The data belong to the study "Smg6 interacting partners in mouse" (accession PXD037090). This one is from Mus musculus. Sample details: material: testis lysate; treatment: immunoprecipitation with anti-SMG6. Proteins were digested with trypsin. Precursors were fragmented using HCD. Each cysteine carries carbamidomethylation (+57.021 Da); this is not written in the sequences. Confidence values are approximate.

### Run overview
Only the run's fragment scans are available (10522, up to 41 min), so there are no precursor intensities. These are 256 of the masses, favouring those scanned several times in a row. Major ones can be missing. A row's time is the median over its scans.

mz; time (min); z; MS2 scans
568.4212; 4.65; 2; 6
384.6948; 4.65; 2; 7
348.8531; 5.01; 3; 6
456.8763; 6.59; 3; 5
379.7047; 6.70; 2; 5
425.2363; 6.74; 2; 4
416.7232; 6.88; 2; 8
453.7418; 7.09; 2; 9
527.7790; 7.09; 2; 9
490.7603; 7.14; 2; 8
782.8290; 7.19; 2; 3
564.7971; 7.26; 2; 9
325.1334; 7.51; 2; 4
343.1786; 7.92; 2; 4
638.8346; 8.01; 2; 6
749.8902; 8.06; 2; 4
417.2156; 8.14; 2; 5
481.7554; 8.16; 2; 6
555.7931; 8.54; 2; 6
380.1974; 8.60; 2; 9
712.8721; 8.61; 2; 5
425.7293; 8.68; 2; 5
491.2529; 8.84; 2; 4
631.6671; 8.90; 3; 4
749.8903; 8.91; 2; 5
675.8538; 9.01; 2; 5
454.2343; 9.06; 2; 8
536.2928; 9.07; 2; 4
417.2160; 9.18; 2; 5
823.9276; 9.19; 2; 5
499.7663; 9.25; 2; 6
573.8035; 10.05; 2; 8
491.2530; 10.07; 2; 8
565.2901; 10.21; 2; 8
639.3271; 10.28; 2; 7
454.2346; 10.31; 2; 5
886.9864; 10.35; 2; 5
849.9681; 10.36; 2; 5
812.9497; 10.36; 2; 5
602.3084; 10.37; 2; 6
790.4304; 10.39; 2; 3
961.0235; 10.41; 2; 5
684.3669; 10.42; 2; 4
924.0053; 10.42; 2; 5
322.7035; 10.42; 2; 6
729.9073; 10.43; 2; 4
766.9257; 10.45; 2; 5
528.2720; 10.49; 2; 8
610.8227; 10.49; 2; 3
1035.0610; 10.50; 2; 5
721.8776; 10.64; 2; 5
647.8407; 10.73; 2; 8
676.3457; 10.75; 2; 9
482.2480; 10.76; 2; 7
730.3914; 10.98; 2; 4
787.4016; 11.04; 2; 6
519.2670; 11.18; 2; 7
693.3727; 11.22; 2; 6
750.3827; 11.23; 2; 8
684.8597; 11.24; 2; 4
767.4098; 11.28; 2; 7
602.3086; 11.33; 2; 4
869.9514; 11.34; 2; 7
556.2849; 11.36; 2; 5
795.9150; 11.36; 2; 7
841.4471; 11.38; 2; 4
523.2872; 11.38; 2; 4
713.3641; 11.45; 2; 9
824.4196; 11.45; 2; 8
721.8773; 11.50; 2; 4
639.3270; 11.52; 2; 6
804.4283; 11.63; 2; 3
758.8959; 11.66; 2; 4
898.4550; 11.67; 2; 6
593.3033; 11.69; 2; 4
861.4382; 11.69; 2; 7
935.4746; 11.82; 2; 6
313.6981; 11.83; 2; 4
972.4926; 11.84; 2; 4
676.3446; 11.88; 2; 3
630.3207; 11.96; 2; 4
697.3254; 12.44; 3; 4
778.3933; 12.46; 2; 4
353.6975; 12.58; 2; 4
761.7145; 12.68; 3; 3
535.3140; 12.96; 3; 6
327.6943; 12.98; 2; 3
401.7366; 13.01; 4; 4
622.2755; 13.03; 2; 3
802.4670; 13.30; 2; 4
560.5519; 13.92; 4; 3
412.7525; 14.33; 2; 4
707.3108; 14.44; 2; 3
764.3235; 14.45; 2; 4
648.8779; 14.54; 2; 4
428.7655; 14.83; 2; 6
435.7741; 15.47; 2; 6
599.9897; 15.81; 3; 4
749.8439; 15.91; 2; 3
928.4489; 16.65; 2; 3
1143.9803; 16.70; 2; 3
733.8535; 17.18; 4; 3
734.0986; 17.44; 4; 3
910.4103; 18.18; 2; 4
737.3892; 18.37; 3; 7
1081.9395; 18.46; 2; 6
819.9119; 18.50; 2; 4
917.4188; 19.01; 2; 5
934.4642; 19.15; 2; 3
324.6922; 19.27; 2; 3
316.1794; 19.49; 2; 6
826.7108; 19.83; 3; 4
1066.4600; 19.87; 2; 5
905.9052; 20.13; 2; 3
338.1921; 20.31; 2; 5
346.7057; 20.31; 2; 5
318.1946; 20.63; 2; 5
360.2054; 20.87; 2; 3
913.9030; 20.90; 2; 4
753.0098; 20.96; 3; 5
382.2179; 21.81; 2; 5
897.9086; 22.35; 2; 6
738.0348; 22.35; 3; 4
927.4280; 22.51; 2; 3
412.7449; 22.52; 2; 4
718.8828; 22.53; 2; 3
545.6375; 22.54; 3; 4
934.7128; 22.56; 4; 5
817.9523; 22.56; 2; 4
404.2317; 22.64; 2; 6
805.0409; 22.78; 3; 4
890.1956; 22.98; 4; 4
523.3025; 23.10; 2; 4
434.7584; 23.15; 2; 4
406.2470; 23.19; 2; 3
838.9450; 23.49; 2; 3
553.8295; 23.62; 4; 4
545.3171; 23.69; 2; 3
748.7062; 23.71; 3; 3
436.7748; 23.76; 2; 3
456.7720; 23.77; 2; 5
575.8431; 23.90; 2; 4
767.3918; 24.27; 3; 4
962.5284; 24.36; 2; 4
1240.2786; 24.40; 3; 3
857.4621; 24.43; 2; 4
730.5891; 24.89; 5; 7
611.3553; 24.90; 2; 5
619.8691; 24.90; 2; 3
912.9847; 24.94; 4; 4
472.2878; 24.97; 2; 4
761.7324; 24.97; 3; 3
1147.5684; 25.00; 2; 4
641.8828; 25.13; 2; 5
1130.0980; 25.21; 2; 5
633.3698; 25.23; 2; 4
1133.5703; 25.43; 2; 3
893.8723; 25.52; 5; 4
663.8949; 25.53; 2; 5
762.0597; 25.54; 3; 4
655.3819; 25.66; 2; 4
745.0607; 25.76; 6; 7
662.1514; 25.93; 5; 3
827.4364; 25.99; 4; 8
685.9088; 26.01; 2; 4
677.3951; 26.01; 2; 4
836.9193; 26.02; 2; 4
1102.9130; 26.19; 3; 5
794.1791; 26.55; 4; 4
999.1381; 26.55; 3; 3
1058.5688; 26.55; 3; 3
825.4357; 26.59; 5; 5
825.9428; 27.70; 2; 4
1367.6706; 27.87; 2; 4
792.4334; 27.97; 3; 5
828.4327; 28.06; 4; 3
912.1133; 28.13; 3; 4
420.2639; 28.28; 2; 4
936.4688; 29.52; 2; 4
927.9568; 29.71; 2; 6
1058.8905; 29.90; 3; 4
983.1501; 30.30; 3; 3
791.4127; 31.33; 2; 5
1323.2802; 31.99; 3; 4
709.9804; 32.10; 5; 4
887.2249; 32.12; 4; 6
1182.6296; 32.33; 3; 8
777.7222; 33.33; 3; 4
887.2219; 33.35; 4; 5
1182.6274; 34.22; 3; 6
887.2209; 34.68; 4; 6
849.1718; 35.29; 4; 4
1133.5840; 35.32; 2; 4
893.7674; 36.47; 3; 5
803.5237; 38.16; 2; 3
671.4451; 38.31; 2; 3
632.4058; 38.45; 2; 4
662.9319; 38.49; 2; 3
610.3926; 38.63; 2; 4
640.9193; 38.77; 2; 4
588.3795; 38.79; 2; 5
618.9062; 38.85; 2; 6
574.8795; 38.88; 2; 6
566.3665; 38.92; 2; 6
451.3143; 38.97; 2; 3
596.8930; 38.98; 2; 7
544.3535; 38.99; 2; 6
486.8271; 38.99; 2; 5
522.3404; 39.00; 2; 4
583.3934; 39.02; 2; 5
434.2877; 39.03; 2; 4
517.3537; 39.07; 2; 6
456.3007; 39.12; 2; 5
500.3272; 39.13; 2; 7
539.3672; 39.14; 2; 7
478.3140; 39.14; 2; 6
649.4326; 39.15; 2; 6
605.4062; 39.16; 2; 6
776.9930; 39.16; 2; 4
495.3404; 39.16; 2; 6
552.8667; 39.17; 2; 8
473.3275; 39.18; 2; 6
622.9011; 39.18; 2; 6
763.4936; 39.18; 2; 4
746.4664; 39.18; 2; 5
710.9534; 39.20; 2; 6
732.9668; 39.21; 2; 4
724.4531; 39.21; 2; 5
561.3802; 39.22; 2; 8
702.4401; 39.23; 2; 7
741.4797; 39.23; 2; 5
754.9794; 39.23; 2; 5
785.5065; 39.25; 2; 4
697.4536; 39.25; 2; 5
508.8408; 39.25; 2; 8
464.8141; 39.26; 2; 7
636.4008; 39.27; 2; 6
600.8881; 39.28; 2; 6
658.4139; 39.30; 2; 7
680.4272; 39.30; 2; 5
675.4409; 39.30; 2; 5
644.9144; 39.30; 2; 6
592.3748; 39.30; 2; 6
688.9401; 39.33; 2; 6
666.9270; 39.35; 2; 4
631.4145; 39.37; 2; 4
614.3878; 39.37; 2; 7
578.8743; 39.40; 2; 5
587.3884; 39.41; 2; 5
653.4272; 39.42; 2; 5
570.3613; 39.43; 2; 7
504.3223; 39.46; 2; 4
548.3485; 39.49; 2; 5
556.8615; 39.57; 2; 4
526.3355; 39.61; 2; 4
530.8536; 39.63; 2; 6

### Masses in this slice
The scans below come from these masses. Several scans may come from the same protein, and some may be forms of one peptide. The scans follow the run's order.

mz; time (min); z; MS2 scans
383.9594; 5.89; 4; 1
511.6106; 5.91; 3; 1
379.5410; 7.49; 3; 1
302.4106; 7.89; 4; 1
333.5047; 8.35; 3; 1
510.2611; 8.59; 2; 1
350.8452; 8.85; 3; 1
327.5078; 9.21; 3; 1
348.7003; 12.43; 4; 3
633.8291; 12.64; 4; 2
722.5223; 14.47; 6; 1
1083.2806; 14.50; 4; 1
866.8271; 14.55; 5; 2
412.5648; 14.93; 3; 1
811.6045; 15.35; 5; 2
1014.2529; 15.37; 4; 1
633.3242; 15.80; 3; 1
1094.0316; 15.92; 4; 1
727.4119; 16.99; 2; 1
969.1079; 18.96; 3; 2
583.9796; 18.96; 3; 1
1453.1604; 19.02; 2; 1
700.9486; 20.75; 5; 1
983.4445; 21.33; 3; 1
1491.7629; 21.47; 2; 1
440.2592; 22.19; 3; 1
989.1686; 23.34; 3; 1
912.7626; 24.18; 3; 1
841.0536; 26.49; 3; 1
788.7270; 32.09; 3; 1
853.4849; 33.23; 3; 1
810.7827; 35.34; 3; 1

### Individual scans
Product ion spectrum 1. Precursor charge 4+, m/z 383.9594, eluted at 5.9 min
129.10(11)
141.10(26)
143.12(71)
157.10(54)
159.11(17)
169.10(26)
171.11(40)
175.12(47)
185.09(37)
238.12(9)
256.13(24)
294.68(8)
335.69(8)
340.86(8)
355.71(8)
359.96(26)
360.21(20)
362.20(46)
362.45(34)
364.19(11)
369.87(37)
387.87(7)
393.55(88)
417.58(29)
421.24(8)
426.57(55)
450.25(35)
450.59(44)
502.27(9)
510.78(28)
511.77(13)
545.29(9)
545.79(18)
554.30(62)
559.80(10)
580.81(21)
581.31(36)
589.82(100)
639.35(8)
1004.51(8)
Matches: {"SPAVASGHRPGAGGRR": "good, 90%"}
Peak identities: {"internal PA-CO": 141.10, "internal AV-CO": 143.12, "a2": 157.10, "internal PA": 169.10, "internal AV": 171.11, "y1": 175.12, "b2": 185.09, "b3-H2O": 238.12, "b3": 256.13, "y7++": 335.69, "y10+++": 340.86, "y15++++": 362.20, "y15++++ M+1": 362.45, "y11+++": 369.87, "y12+++": 393.55, "y13+++": 426.57, "y14+++": 450.25, "y10-NH3++": 502.27, "y10++": 510.78, "y11-H2O++": 545.29, "y11-NH3++": 545.79, "y11++": 554.30, "y12-H2O++": 580.81, "y12-NH3++": 581.31, "y12++": 589.82, "y13++": 639.35}

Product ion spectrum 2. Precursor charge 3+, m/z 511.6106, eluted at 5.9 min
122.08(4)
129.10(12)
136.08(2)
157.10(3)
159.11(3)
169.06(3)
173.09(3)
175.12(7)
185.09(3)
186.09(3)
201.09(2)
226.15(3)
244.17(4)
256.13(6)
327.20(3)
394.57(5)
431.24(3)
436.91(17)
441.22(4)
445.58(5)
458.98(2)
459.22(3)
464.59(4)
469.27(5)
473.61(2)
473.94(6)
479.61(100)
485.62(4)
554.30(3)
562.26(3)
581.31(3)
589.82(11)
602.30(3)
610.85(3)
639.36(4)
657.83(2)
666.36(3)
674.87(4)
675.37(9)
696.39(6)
The same neutral mass as scan 1, at another charge and at about the same time. The peaks in common include scan 1's b2, b3, y1, y11++, y12++ and y13++.
Matches: {"SPAVASGHRPGAGGRR": "good, 90%"}
Peak identities: {"a2": 157.10, "y1": 175.12, "b2": 185.09, "b3": 256.13, "y11++": 554.30, "y12-NH3++": 581.31, "y12++": 589.82, "y13++": 639.36, "y14-NH3++": 666.36, "y14++": 674.87}

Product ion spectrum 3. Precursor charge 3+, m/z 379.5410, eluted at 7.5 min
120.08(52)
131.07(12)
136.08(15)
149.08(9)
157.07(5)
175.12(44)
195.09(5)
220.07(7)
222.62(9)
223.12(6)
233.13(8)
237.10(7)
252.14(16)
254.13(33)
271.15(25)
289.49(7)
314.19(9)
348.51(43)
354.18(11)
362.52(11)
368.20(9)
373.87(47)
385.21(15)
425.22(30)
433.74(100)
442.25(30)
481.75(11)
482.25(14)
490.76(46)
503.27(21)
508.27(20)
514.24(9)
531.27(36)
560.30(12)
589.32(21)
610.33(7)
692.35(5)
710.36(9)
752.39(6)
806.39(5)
Matches: {"NRPYFQRR": "firm, 99%"}
Peak identities: {"imm. F": 120.08, "imm. Y": 136.08, "y1": 175.12, "b2-NH3": 254.13, "b2": 271.15, "y6+++": 289.49, "y2-NH3": 314.19, "parent-NH3+++": 373.87, "y5++": 385.21, "y6-NH3++": 425.22, "y6++": 433.74, "y3-NH3": 442.25, "b7++": 481.75, "y7-NH3++": 503.27, "b4-NH3": 514.24, "b4": 531.27, "y4-NH3": 589.32, "internal PYFQR": 692.35, "y5-NH3": 752.39, "b6": 806.39}

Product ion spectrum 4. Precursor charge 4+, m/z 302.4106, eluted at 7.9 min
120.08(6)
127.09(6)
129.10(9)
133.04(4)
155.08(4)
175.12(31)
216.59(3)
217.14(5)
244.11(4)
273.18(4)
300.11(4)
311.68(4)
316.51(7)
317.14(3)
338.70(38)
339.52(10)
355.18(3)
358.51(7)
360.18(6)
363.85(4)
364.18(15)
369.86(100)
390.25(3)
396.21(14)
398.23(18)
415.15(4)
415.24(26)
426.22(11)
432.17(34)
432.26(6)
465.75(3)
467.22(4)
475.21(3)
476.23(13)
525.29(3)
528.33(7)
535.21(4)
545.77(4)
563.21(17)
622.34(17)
Matches: {"VCRDMITRR": "firm, 99%"}
Peak identities: {"imm. C(cam)": 133.04, "y1": 175.12, "y4++": 273.18, "y7+++": 316.51, "internal CR": 317.14, "y5++": 338.70, "y8+++": 369.86, "y6++": 396.21, "y3-NH3": 415.24, "internal CRD": 432.17, "y7-NH3++": 465.75, "y4-NH3": 528.33, "y8-NH3++": 545.77, "internal CRDM": 563.21}

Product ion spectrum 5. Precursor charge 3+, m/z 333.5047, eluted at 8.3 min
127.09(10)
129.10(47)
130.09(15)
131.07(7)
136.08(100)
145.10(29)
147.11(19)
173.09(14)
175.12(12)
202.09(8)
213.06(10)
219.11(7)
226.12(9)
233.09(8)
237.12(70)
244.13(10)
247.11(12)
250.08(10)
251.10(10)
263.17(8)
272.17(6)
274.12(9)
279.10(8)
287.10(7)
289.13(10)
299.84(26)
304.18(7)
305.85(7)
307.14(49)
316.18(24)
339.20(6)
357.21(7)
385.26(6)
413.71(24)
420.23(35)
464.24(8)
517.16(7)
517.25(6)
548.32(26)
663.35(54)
Matches: {"ATYDKLCK": "firm, 99%"}
Peak identities: {"y1-H2O": 129.10, "y1-NH3": 130.09, "imm. Y": 136.08, "a2": 145.10, "y1": 147.11, "b2": 173.09, "internal DK": 244.13, "internal YD-CO": 251.10, "internal LC": 274.12, "internal YD": 279.10, "y2-H2O": 289.13, "y2": 307.14, "internal DKL": 357.21, "y6++": 413.71, "y3": 420.23, "y7++": 464.24, "internal DKLC": 517.25, "y4": 548.32, "y5": 663.35}

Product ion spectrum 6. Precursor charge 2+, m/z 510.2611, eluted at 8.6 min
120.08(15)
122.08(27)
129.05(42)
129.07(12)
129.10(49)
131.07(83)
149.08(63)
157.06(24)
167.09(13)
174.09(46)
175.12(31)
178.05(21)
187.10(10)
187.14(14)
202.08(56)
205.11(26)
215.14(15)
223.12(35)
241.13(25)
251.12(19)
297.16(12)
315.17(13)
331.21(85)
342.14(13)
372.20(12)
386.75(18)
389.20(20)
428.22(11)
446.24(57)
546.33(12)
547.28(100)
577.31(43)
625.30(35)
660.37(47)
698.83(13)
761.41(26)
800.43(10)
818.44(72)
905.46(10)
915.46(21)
Matches: {"NSGTEKSPLS": "tentative, 60%"}
Peak identities: {"a2": 174.09, "b2": 202.08, "b4-H2O": 342.14, "y7-H2O++": 372.20, "y6": 660.37, "y7": 761.41, "y8-H2O": 800.43, "y8": 818.44, "y9": 905.46}

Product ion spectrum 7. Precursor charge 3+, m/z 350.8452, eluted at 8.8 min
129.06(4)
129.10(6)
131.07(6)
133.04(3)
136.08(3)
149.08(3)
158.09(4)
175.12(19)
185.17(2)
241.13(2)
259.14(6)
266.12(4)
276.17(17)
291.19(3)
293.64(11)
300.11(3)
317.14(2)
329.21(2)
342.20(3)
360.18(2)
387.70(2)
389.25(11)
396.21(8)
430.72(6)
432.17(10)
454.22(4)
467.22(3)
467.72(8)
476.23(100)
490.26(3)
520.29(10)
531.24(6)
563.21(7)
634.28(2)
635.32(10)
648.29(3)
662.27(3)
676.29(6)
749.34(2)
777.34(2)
Matches: {"VCRDMITR": "firm, 99%"}
Peak identities: {"imm. C(cam)": 133.04, "y1-NH3": 158.09, "y1": 175.12, "y2-NH3": 259.14, "b4++": 266.12, "y2": 276.17, "internal CR": 317.14, "y6-NH3++": 387.70, "y3": 389.25, "y6++": 396.21, "internal CRD": 432.17, "y7-H2O++": 467.22, "y7-NH3++": 467.72, "y7++": 476.23, "y4": 520.29, "b4": 531.24, "internal CRDM": 563.21, "a5": 634.28, "y5": 635.32, "b5": 662.27}

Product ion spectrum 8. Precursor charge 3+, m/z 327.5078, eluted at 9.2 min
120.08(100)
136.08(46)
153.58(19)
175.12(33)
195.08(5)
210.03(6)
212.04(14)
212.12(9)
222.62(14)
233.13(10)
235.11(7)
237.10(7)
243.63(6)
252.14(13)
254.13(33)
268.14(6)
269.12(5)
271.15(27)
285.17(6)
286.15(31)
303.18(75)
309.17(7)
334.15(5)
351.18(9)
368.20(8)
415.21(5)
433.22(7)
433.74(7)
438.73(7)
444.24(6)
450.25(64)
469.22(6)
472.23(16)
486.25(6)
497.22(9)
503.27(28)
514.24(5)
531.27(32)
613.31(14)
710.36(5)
Compared with scan 3, this peptide measures about 156.10 Da lighter. Recurring here: scan 3's b2, b4 and y1.
Matches: {"NRPYFQR": "firm, 99%"}
Peak identities: {"imm. F": 120.08, "imm. Y": 136.08, "y1": 175.12, "b2-NH3": 254.13, "b2": 271.15, "y2-H2O": 285.17, "y2-NH3": 286.15, "y2": 303.18, "b3-NH3": 351.18, "b3": 368.20, "y3-NH3": 433.22, "y6++": 433.74, "y3": 450.25, "a4": 503.27, "b4-NH3": 514.24, "b4": 531.27, "y4": 613.31, "y5": 710.36}

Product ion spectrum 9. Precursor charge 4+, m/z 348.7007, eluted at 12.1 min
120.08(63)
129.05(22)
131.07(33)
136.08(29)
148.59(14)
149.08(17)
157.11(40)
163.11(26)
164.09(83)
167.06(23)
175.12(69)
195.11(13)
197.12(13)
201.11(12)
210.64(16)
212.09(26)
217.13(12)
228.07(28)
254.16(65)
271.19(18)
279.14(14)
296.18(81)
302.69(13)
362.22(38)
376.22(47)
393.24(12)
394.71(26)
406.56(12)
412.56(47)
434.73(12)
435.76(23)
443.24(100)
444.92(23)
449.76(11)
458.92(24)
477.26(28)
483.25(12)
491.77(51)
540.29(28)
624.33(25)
Matches: {"RRPPPFFYRR": "firm, 99%"}
Peak identities: {"imm. F": 120.08, "imm. Y": 136.08, "b2-NH3++": 148.59, "b2++": 157.11, "y1": 175.12, "internal PP": 195.11, "b3-NH3++": 197.12, "b4++": 254.16, "b2-NH3": 296.18, "b5++": 302.69, "b6++": 376.22, "b3-NH3": 393.24, "y5++": 394.71, "b9+++": 406.56, "y9+++": 412.56, "y6-NH3++": 434.73, "y6++": 443.24, "b7++": 449.76, "y3-NH3": 477.26, "y7-NH3++": 483.25, "y7++": 491.77, "y8++": 540.29, "y4-NH3": 624.33}

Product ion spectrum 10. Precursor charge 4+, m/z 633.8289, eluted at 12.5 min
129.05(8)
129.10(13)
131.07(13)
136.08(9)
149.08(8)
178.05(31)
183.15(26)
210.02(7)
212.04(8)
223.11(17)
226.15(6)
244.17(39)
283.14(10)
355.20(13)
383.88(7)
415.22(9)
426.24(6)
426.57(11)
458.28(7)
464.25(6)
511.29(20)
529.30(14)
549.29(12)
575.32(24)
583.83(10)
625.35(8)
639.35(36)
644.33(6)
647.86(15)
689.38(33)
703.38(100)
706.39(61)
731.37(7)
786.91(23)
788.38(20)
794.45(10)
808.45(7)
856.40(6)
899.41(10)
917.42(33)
Matches: {"FVRGPRPPNQQQPIEGSDGVEPK": "good, 90%"}
Peak identities: {"y1-H2O": 129.10, "y2-H2O": 226.15, "y2": 244.17, "y3-H2O": 355.20, "b10+++": 383.88, "b11+++": 426.57, "b9++": 511.29, "y5": 529.30, "b10++": 575.32, "b11++": 639.35, "y6": 644.33, "b12++": 703.38, "y8": 788.38, "b14++": 808.45, "y9-H2O": 899.41, "y9": 917.42}

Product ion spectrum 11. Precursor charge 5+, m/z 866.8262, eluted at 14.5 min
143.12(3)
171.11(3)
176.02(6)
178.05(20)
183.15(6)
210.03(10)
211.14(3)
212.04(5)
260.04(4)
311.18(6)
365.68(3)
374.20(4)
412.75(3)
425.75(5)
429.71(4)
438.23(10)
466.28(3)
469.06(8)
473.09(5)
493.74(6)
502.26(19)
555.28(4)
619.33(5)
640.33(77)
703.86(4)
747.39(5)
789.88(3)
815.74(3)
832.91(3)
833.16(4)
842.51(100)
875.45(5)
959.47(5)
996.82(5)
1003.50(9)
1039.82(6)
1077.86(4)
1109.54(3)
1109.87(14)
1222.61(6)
Matches: {"GPRPPNQQQPIEGSDGVEPKETAPLEGDQQQGDERVPPPR": "good, 90%"}
Peak identities: {"b3": 311.18, "b7-NH3++": 365.68, "b7++": 374.20, "y7++": 425.75, "b8-NH3++": 429.71, "b8++": 438.23, "y4": 466.28, "b9-NH3++": 493.74, "b9++": 502.26, "b6": 619.33, "y12++": 703.86, "b7": 747.39, "y14++": 789.88, "b8": 875.45, "y17++": 959.47, "y28+++": 996.82, "b9": 1003.50, "y29+++": 1039.82, "y31+++": 1109.87, "y22++": 1222.61}

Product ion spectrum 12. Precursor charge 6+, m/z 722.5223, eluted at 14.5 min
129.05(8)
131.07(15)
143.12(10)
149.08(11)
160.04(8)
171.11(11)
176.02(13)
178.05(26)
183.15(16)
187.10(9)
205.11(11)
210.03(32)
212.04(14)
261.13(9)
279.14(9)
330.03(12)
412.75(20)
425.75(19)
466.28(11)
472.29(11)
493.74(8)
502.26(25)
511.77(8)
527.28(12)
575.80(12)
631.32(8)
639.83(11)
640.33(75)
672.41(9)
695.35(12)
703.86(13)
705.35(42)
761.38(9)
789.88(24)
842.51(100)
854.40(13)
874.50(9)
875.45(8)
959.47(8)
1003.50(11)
The same neutral mass as scan 11, at another charge and at about the same time. The peaks in common include that scan's b8, b9, b9++, y4, y7++, y12++, y14++ and y17++.
Matches: {"GPRPPNQQQPIEGSDGVEPKETAPLEGDQQQGDERVPPPR": "good, 90%"}
Peak identities: {"y7++": 425.75, "y4": 466.28, "b9-NH3++": 493.74, "b9++": 502.26, "y9++": 511.77, "internal PKETA": 527.28, "y10++": 575.80, "y11-NH3++": 631.32, "y11++": 639.83, "y12-NH3++": 695.35, "y12++": 703.86, "y14++": 789.88, "y15++": 854.40, "b8": 875.45, "y17++": 959.47, "b9": 1003.50}

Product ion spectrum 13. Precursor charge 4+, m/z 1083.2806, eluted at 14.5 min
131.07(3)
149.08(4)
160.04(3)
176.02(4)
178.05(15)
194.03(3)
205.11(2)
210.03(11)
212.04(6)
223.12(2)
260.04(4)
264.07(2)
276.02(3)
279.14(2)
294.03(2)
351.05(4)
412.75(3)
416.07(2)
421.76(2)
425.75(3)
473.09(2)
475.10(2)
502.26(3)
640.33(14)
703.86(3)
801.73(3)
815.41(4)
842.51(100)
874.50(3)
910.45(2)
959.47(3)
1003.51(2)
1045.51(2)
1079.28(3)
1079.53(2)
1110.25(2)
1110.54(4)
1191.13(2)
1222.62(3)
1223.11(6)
The same neutral mass as scan 11, in a different charge state and at about the same time. Shared peaks include that scan's b9, b9++, y7++, y12++, y17++ and y22++.
Matches: {"GPRPPNQQQPIEGSDGVEPKETAPLEGDQQQGDERVPPPR": "tentative, 60%"}
Peak identities: {"y7++": 425.75, "b9++": 502.26, "y12++": 703.86, "y22+++": 815.41, "y25+++": 910.45, "y17++": 959.47, "b9": 1003.51, "y19++": 1045.51, "y22++": 1222.62, "y22++ M+1": 1223.11}

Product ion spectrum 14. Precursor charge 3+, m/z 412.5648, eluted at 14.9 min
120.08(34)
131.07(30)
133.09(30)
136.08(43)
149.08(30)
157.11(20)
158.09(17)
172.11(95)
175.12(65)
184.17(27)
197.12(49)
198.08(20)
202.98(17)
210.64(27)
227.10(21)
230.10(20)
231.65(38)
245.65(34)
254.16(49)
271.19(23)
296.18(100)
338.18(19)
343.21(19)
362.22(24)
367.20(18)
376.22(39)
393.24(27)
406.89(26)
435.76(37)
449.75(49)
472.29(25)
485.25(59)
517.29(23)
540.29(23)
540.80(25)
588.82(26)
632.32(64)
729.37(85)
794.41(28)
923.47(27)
Compared with scan 9, the neutral mass is about 156.10 Da lighter. The peaks in common include scan 9's b2++, b4++, b6++, b7++ and y1.
Matches: {"RRPPPFFYR": "firm, 99%"}
Peak identities: {"imm. F": 120.08, "imm. Y": 136.08, "b2++": 157.11, "y1-NH3": 158.09, "y1": 175.12, "b3-NH3++": 197.12, "b4-NH3++": 245.65, "b4++": 254.16, "b2-NH3": 296.18, "y2": 338.18, "b6++": 376.22, "b3-NH3": 393.24, "parent-NH3+++": 406.89, "b7++": 449.75, "y3": 485.25, "y8++": 540.29, "y8++ M+1": 540.80, "y4": 632.32, "y5": 729.37, "y7": 923.47}

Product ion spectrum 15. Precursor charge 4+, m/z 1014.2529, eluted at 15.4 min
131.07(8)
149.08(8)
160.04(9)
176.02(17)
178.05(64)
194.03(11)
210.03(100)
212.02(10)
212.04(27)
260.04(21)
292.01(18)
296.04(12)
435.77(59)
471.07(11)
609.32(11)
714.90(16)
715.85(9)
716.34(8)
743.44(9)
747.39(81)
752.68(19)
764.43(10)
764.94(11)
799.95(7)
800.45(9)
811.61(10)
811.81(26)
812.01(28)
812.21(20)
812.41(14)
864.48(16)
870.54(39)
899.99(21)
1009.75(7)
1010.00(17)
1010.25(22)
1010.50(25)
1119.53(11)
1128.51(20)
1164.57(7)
Matches: {"FIPRPRPAAPPPMVAEAPSGGTEPGSEGERAEDSGQRPR": "tentative, 60%"}
Peak identities: {"b13++": 714.90, "y22+++": 752.68, "b14++": 764.43, "b14++ M+1": 764.94, "b15++": 799.95, "b15++ M+1": 800.45, "b16++": 864.48, "b17++": 899.99, "parent-H2O++++": 1009.75, "parent-NH3++++": 1010.00, "parent-NH3++++ M+1": 1010.25, "parent-NH3++++ M+2": 1010.50, "y22++": 1128.51}

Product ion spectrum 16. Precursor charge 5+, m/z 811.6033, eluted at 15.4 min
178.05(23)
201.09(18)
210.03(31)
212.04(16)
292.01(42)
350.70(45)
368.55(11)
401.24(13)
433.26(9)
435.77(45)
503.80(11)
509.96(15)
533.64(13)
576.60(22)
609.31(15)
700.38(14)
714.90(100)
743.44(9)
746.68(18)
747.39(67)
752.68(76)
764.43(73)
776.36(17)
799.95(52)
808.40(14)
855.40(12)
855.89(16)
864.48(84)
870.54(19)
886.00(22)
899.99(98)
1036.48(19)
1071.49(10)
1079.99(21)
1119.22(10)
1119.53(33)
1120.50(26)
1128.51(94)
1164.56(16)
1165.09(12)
Matches: {"FIPRPRPAAPPPMVAEAPSGGTEPGSEGERAEDSGQRPR": "good, 90%"}
Peak identities: {"internal AE": 201.09, "y6++": 350.70, "b10+++": 368.55, "b12+++": 433.26, "b9++": 503.80, "b14+++": 509.96, "b15+++": 533.64, "y16+++": 576.60, "y6": 700.38, "b13++": 714.90, "y22+++": 752.68, "b14++": 764.43, "y23+++": 776.36, "b15++": 799.95, "y16-H2O++": 855.40, "y16-NH3++": 855.89, "b17++": 899.99, "y20++": 1036.48, "y21++": 1079.99, "y22++": 1128.51}

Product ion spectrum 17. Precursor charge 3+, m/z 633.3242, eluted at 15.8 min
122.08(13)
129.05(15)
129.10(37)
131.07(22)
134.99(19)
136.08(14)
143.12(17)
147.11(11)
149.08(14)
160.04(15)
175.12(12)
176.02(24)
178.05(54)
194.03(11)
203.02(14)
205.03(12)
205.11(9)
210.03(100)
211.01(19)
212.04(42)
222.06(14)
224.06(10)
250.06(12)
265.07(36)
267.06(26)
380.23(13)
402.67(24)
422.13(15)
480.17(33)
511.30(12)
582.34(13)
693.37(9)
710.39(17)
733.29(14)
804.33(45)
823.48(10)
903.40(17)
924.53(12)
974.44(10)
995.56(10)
Matches: {"CSRAEEAVATLQAHQVK": "firm, 99%"}
Peak identities: {"y1-H2O": 129.10, "y1": 147.11, "b7++": 402.67, "y4": 511.30, "y5": 582.34, "y6-NH3": 693.37, "y6": 710.39, "b6": 733.29, "b7": 804.33, "y7": 823.48, "b8": 903.40, "y8": 924.53, "b9": 974.44, "y9": 995.56}

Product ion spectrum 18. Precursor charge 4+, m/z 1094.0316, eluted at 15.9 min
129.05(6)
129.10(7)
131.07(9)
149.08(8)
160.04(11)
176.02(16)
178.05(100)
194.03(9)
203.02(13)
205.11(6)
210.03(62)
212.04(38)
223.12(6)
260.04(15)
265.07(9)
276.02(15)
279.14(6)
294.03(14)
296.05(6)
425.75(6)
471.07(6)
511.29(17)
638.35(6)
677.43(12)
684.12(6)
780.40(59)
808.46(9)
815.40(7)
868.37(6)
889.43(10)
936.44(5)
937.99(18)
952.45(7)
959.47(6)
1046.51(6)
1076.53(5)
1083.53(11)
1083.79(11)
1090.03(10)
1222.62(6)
Matches: not identified

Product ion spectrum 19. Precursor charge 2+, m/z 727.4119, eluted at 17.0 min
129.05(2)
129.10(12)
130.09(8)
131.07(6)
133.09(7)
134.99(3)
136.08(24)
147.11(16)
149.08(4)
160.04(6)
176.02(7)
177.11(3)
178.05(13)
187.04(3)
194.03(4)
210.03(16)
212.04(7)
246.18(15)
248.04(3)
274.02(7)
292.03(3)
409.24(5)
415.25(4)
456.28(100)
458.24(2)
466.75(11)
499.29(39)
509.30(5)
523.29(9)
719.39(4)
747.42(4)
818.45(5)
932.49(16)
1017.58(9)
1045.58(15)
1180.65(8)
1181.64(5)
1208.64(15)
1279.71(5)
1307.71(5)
Matches: {"ITRYQGVNLYVK": "good, 95%"}
Peak identities: {"y1-H2O": 129.10, "y1-NH3": 130.09, "imm. Y": 136.08, "y1": 147.11, "y2": 246.18, "y3": 409.24, "b8-NH3++": 458.24, "b8++": 466.75, "b9++": 523.29, "b6": 719.39, "b7": 818.45, "b8": 932.49, "a9": 1017.58, "b9": 1045.58, "a10": 1180.65, "b10": 1208.64, "a11": 1279.71, "b11": 1307.71}

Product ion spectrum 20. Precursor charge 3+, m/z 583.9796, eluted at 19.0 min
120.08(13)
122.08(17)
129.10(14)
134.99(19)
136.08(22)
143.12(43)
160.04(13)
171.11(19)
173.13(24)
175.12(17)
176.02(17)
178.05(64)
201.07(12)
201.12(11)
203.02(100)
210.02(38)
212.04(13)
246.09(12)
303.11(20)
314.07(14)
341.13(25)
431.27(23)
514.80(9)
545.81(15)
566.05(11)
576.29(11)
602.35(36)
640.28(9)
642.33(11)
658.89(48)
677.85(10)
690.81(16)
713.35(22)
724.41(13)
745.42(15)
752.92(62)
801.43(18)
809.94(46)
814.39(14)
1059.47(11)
Matches: {"MNGMLLNDRKVFVGR": "firm, 99%"}
Peak identities: {"imm. F": 120.08, "y1": 175.12, "b2": 246.09, "b3": 303.11, "y7++": 431.27, "y9++": 545.81, "y10++": 602.35, "y11++": 658.89, "y12++": 724.41, "y13++": 752.92, "y14-NH3++": 801.43, "y14++": 809.94}

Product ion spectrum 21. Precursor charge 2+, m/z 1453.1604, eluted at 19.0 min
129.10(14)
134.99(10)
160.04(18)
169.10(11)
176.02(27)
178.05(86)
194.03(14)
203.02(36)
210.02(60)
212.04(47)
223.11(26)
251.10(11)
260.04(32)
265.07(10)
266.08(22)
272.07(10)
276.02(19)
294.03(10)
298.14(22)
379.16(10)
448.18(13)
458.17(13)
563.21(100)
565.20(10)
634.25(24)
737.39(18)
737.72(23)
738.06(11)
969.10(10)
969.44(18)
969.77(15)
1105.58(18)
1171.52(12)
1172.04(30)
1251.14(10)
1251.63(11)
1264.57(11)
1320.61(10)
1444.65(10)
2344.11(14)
Matches: {"SYQSVTCQVTHEGHTVEKSLAPAECS": "tentative, 60%"}
Peak identities: {"a2": 223.11, "b2": 251.10, "y2": 266.08, "internal PAE": 298.14, "b3": 379.16, "b4-H2O": 448.18, "internal PAEC": 458.17, "y5": 563.21, "y6": 634.25, "b21++": 1172.04, "b24++": 1320.61}

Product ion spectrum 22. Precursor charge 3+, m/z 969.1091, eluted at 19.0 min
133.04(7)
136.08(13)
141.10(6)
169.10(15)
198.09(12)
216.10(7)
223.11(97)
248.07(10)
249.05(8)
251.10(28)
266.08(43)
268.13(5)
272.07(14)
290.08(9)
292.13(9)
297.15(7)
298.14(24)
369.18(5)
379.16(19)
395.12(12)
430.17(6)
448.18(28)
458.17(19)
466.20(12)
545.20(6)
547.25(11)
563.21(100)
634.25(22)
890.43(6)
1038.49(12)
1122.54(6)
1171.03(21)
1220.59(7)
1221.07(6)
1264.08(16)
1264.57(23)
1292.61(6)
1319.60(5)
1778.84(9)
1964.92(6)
Matches: {"SYQSVTCQVTHEGHTVEKSLAPAECS": "good, 90%"}
Peak identities: {"imm. C(cam)": 133.04, "imm. Y": 136.08, "internal AP-CO": 141.10, "internal AP": 169.10, "internal QS-H2O": 198.09, "internal QS": 216.10, "a2": 223.11, "y2-H2O": 248.07, "b2": 251.10, "y2": 266.08, "internal EC-H2O": 272.07, "internal EC": 290.08, "internal YQ": 292.13, "internal PAE": 298.14, "internal APAE": 369.18, "b3": 379.16, "y3": 395.12, "b4-H2O": 448.18, "internal PAEC": 458.17, "b4": 466.20, "y5-H2O": 545.20, "b5-H2O": 547.25, "y5": 563.21, "y6": 634.25, "y21++": 1171.03, "y23++": 1264.08, "y24-NH3++": 1319.60}

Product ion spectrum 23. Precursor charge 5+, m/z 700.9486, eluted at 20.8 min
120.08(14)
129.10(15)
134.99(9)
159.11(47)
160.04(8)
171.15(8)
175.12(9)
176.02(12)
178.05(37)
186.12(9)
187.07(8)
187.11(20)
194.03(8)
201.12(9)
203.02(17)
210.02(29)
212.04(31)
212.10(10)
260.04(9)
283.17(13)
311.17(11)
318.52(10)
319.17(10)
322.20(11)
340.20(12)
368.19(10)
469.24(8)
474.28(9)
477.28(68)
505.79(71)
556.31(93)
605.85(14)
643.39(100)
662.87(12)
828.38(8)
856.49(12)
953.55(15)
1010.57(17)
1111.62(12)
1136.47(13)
Matches: {"SVGDGETVEFDVVEGEKGAEAANVTGPGGVPVKGSR": "good, 90%"}
Peak identities: {"imm. F": 120.08, "a2": 159.11, "y1": 175.12, "internal KG": 186.12, "internal GE": 187.07, "b2": 187.11, "internal TV": 201.12, "internal GPG": 212.10, "internal PGGV": 311.17, "y10+++": 318.52, "y3": 319.17, "y6++": 322.20, "y10++": 477.28, "y11++": 505.79, "y12++": 556.31, "y13++": 605.85, "y6": 643.39, "y14++": 662.87, "y9": 856.49, "y10": 953.55, "y11": 1010.57, "y12": 1111.62, "b11": 1136.47}

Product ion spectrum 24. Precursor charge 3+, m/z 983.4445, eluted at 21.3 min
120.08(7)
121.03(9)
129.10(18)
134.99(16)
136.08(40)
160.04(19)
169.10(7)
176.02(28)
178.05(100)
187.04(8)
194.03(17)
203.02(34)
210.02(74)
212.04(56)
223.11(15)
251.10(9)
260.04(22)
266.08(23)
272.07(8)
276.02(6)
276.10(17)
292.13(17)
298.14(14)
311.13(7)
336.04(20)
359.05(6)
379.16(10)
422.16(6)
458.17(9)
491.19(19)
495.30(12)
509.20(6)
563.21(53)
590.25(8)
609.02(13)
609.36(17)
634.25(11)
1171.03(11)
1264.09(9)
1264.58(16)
Matches: {"[Carbamyl]-SYQSVTCQVTHEGHTVEKSLAPAECS": "speculative, 35%"}
Peak identities: {"imm. Y": 136.08, "y2": 266.08, "b2-H2O": 276.10, "internal PAE": 298.14, "internal YQS": 379.16, "b3": 422.16, "internal PAEC": 458.17, "b4-H2O": 491.19, "b4": 509.20, "y5": 563.21, "b5-H2O": 590.25, "y6": 634.25, "y21++": 1171.03, "y23++": 1264.09}

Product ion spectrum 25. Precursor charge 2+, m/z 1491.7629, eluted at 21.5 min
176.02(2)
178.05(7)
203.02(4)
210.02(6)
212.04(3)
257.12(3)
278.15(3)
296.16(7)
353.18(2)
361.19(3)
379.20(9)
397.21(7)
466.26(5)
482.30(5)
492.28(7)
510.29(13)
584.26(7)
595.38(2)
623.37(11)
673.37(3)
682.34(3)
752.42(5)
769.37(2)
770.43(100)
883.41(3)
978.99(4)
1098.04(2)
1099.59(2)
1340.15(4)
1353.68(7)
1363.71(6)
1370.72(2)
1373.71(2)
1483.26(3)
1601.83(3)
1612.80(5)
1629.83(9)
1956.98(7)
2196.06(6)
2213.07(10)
Matches: {"QQPPGPRQPIAAETSAPINSGDPPTTILE": "tentative, 60%"}
Peak identities: {"b2": 257.12, "internal PPT-H2O": 278.15, "internal PPT": 296.16, "internal PPTT": 397.21, "internal PPTTI": 510.29, "internal PINSGD": 584.26, "internal PPTTIL": 623.37, "y6": 673.37, "y7-H2O": 752.42, "y7": 770.43, "b22-H2O++": 1098.04, "b10": 1099.59, "y13": 1353.68, "y27++": 1363.71, "b13": 1370.72, "parent-NH3++": 1483.26, "a16": 1601.83, "y16": 1612.80, "b16": 1629.83, "b22-NH3": 2196.06, "b22": 2213.07}

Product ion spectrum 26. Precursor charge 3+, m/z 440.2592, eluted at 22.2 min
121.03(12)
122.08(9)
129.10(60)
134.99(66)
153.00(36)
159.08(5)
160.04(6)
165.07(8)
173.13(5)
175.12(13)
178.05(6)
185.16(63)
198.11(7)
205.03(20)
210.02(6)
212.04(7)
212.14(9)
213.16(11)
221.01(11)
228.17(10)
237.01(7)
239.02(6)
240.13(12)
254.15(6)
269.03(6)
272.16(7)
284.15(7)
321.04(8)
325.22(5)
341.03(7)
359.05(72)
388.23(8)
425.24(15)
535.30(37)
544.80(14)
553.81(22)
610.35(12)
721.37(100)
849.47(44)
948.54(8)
Matches: {"VLGTVKWFNVR": "firm, 99%"}
Peak identities: {"internal GT": 159.08, "y1": 175.12, "a2": 185.16, "b2": 213.16, "internal VK": 228.17, "internal LGT-H2O": 254.15, "internal LGT": 272.16, "y3": 388.23, "y6++": 425.24, "y4": 535.30, "y9-H2O++": 544.80, "y9++": 553.81, "y10++": 610.35, "y5": 721.37, "y6": 849.47, "y7": 948.54}

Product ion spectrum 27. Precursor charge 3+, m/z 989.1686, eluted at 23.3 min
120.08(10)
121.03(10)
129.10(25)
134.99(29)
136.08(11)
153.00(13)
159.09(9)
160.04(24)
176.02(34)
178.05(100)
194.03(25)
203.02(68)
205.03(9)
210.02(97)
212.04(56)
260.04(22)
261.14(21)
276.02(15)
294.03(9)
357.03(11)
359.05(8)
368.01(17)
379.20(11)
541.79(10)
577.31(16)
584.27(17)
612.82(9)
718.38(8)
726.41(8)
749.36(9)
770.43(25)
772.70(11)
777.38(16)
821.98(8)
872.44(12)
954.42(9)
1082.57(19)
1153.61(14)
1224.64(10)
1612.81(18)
Matches: {"[Gln->pyro-Glu]-QQPPGPRQPIAAETSAPINSGDPPTTILE": "good, 90%"}
Peak identities: {"y2": 261.14, "b10++": 541.79, "b11++": 577.31, "b12++": 612.82, "y7": 770.43, "b8": 872.44, "b10": 1082.57, "b11": 1153.61, "b12": 1224.64, "b16": 1612.81}

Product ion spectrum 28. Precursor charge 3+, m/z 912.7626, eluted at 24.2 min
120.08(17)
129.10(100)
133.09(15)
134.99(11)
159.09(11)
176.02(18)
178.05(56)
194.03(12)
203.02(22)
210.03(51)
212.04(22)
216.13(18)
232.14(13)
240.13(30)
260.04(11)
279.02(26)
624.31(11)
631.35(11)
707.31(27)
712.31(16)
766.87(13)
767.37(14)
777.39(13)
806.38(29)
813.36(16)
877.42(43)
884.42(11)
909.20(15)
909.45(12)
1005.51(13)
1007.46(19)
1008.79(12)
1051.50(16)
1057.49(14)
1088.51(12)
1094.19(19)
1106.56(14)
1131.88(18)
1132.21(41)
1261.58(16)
Matches: {"SKGFGFVCFSSPEEATKAVTEMNGR": "good, 90%"}
Peak identities: {"imm. F": 120.08, "b2": 216.13, "y2": 232.14, "b6": 624.31, "y6": 707.31, "y14++": 766.87, "y14++ M+1": 767.37, "y7": 806.38, "y8": 877.42, "y9": 1005.51, "y18++": 1007.46, "y10": 1106.56}

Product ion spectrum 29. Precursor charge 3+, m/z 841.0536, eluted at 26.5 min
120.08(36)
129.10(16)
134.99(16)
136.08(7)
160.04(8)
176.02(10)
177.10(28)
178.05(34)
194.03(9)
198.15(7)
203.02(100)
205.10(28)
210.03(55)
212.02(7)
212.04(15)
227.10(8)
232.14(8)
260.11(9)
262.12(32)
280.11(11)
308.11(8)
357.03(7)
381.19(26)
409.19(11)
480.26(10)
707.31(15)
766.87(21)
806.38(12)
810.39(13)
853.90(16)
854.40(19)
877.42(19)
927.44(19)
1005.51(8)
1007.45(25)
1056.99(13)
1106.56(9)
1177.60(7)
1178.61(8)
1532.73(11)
Compared with scan 28, this peptide measures about 215.13 Da lighter. Shared peaks include scan 28's y2, y6, y7, y8, y9, y10, y14++ and y18++. Moved by the same mass: that scan's b6 to 409.19 (b4 here).
Matches: {"GFGFVCFSSPEEATKAVTEMNGR": "firm, 99%"}
Peak identities: {"imm. F": 120.08, "a2": 177.10, "b2": 205.10, "internal PE": 227.10, "y2": 232.14, "internal VC": 260.11, "b3": 262.12, "internal CF-CO": 280.11, "internal CF": 308.11, "a4": 381.19, "b4": 409.19, "y6": 707.31, "y14++": 766.87, "y7": 806.38, "y15++": 810.39, "y16++": 853.90, "y16++ M+1": 854.40, "y8": 877.42, "y17++": 927.44, "y9": 1005.51, "y18++": 1007.45, "y19++": 1056.99, "y10": 1106.56, "y11": 1177.60, "y11 M+1": 1178.61, "y14": 1532.73}

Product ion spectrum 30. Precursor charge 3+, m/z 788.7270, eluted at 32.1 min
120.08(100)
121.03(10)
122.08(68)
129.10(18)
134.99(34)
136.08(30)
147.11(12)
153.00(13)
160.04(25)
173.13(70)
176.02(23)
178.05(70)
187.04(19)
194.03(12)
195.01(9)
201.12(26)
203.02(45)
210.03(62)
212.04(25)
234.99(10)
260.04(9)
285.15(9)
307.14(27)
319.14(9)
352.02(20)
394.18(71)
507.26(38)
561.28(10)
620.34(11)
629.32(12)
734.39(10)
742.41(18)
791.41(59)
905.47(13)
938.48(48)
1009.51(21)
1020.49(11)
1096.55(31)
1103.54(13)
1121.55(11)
Matches: {"SIDNKALYDTFSAFGNILSCK": "firm, 99%"}
Peak identities: {"imm. F": 120.08, "y1-H2O": 129.10, "imm. Y": 136.08, "y1": 147.11, "a2": 173.13, "b2": 201.12, "internal GNI": 285.15, "y2": 307.14, "internal FGN": 319.14, "y3": 394.18, "y4": 507.26, "b10++": 561.28, "y5": 620.34, "b6": 629.32, "y6": 734.39, "b7": 742.41, "y7": 791.41, "b8": 905.47, "y8": 938.48, "y9": 1009.51, "b9": 1020.49, "y10": 1096.55, "b10-H2O": 1103.54, "b10": 1121.55}

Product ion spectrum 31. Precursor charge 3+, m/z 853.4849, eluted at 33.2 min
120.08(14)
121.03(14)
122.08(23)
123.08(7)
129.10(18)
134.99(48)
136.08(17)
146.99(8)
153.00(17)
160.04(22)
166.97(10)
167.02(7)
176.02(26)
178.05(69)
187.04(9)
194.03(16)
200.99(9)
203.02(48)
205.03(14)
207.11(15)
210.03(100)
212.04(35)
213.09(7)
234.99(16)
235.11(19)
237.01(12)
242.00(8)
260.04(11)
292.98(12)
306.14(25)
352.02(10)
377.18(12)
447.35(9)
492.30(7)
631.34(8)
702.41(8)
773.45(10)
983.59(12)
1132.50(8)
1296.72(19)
Matches: {"AYAALAALEKLFPDTPLALEANKK": "good, 90%"}
Peak identities: {"imm. F": 120.08, "y1-H2O": 129.10, "imm. Y": 136.08, "a2": 207.11, "b2": 235.11, "b3": 306.14, "b4": 377.18, "y9++": 492.30, "y6": 702.41, "y7": 773.45, "y9": 983.59, "y12": 1296.72}

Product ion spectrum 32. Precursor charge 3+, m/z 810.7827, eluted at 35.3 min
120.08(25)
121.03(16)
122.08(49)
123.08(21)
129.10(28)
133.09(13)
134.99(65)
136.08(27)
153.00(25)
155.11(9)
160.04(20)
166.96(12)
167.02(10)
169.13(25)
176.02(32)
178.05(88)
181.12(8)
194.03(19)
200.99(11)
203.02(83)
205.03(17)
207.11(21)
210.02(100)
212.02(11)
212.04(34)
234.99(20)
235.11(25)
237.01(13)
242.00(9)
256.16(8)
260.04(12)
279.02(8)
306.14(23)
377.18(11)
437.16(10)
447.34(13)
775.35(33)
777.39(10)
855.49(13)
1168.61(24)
Relative to scan 31, this peptide measures about 128.11 Da lighter. Recurring here: scan 31's b2, b3 and b4. Moved by the same mass: scan 31's y9 to 855.49 (y8 here), y12 to 1168.61 (y11 here).
Matches: {"AYAALAALEKLFPDTPLALEANK": "tentative, 60%"}
Peak identities: {"imm. F": 120.08, "y1-H2O": 129.10, "imm. Y": 136.08, "a2": 207.11, "b2": 235.11, "b3": 306.14, "b4": 377.18, "y8": 855.49, "y11": 1168.61}

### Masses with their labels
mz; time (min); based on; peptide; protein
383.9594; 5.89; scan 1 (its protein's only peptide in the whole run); SPAVASGHRPGAGGRR; Habp4 (rests on one peptide)
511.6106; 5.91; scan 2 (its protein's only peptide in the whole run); SPAVASGHRPGAGGRR; Habp4 (rests on one peptide)
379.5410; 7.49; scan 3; NRPYFQRR; Ybx2
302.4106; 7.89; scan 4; VCRDMITRR; Pabpc1
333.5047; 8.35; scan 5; ATYDKLCK; Rps25
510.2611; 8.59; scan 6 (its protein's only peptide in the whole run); NSGTEKSPLS (uncertain); Tasor, if the peptide is right (rests on one peptide)
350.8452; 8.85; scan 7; VCRDMITR; Pabpc1
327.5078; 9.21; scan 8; NRPYFQR; Ybx2
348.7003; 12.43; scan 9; RRPPPFFYRR; Ybx2
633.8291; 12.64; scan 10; FVRGPRPPNQQQPIEGSDGVEPK; Ybx2
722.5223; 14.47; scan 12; GPRPPNQQQPIEGSDGVEPKETAPLEGDQQQGDERVPPPR; Ybx2
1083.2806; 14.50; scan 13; GPRPPNQQQPIEGSDGVEPKETAPLEGDQQQGDERVPPPR (uncertain); Ybx2, if the peptide is right
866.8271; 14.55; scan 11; GPRPPNQQQPIEGSDGVEPKETAPLEGDQQQGDERVPPPR; Ybx2
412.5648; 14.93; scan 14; RRPPPFFYR; Ybx2
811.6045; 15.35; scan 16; FIPRPRPAAPPPMVAEAPSGGTEPGSEGERAEDSGQRPR; Ybx2
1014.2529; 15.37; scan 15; FIPRPRPAAPPPMVAEAPSGGTEPGSEGERAEDSGQRPR (uncertain); Ybx2, if the peptide is right
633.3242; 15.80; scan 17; CSRAEEAVATLQAHQVK; a variant or close relative of Pabpc1
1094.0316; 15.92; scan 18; unknown; -
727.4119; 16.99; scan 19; ITRYQGVNLYVK; Pabpc1
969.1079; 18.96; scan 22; SYQSVTCQVTHEGHTVEKSLAPAECS; -
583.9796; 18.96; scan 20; MNGMLLNDRKVFVGR; Pabpc1
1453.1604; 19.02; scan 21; SYQSVTCQVTHEGHTVEKSLAPAECS (uncertain); -
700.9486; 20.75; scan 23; SVGDGETVEFDVVEGEKGAEAANVTGPGGVPVKGSR; a variant or close relative of Ybx2
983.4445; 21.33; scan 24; [Carbamyl]-SYQSVTCQVTHEGHTVEKSLAPAECS (only a guess); -
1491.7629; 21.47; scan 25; QQPPGPRQPIAAETSAPINSGDPPTTILE (uncertain); Ybx2, if the peptide is right
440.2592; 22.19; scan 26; VLGTVKWFNVR; Ybx2 (or a close relative)
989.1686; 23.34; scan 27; [Gln->pyro-Glu]-QQPPGPRQPIAAETSAPINSGDPPTTILE; Ybx2
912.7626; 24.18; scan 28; SKGFGFVCFSSPEEATKAVTEMNGR; Pabpc1 (or a close relative)
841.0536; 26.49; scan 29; GFGFVCFSSPEEATKAVTEMNGR; Pabpc1 (or a close relative)
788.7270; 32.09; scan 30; SIDNKALYDTFSAFGNILSCK; Pabpc1
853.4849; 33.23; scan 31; AYAALAALEKLFPDTPLALEANKK; Ilf3
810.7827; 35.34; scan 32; AYAALAALEKLFPDTPLALEANK (uncertain); Ilf3, if the peptide is right

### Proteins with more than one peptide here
- Scans 3, 8, 9, 10, 11, 12, 14, 16, 23, 26 and 27: 10 peptides of Y-box-binding protein 2 (Ybx2, Q9Z2C8) or of its close relatives. Scans 13, 15 and 25 may belong here too.
- Scans 4, 7, 17, 19, 20, 28, 29 and 30: 8 peptides of Polyadenylate-binding protein 1 (Pabpc1, P29341) or of its close relatives.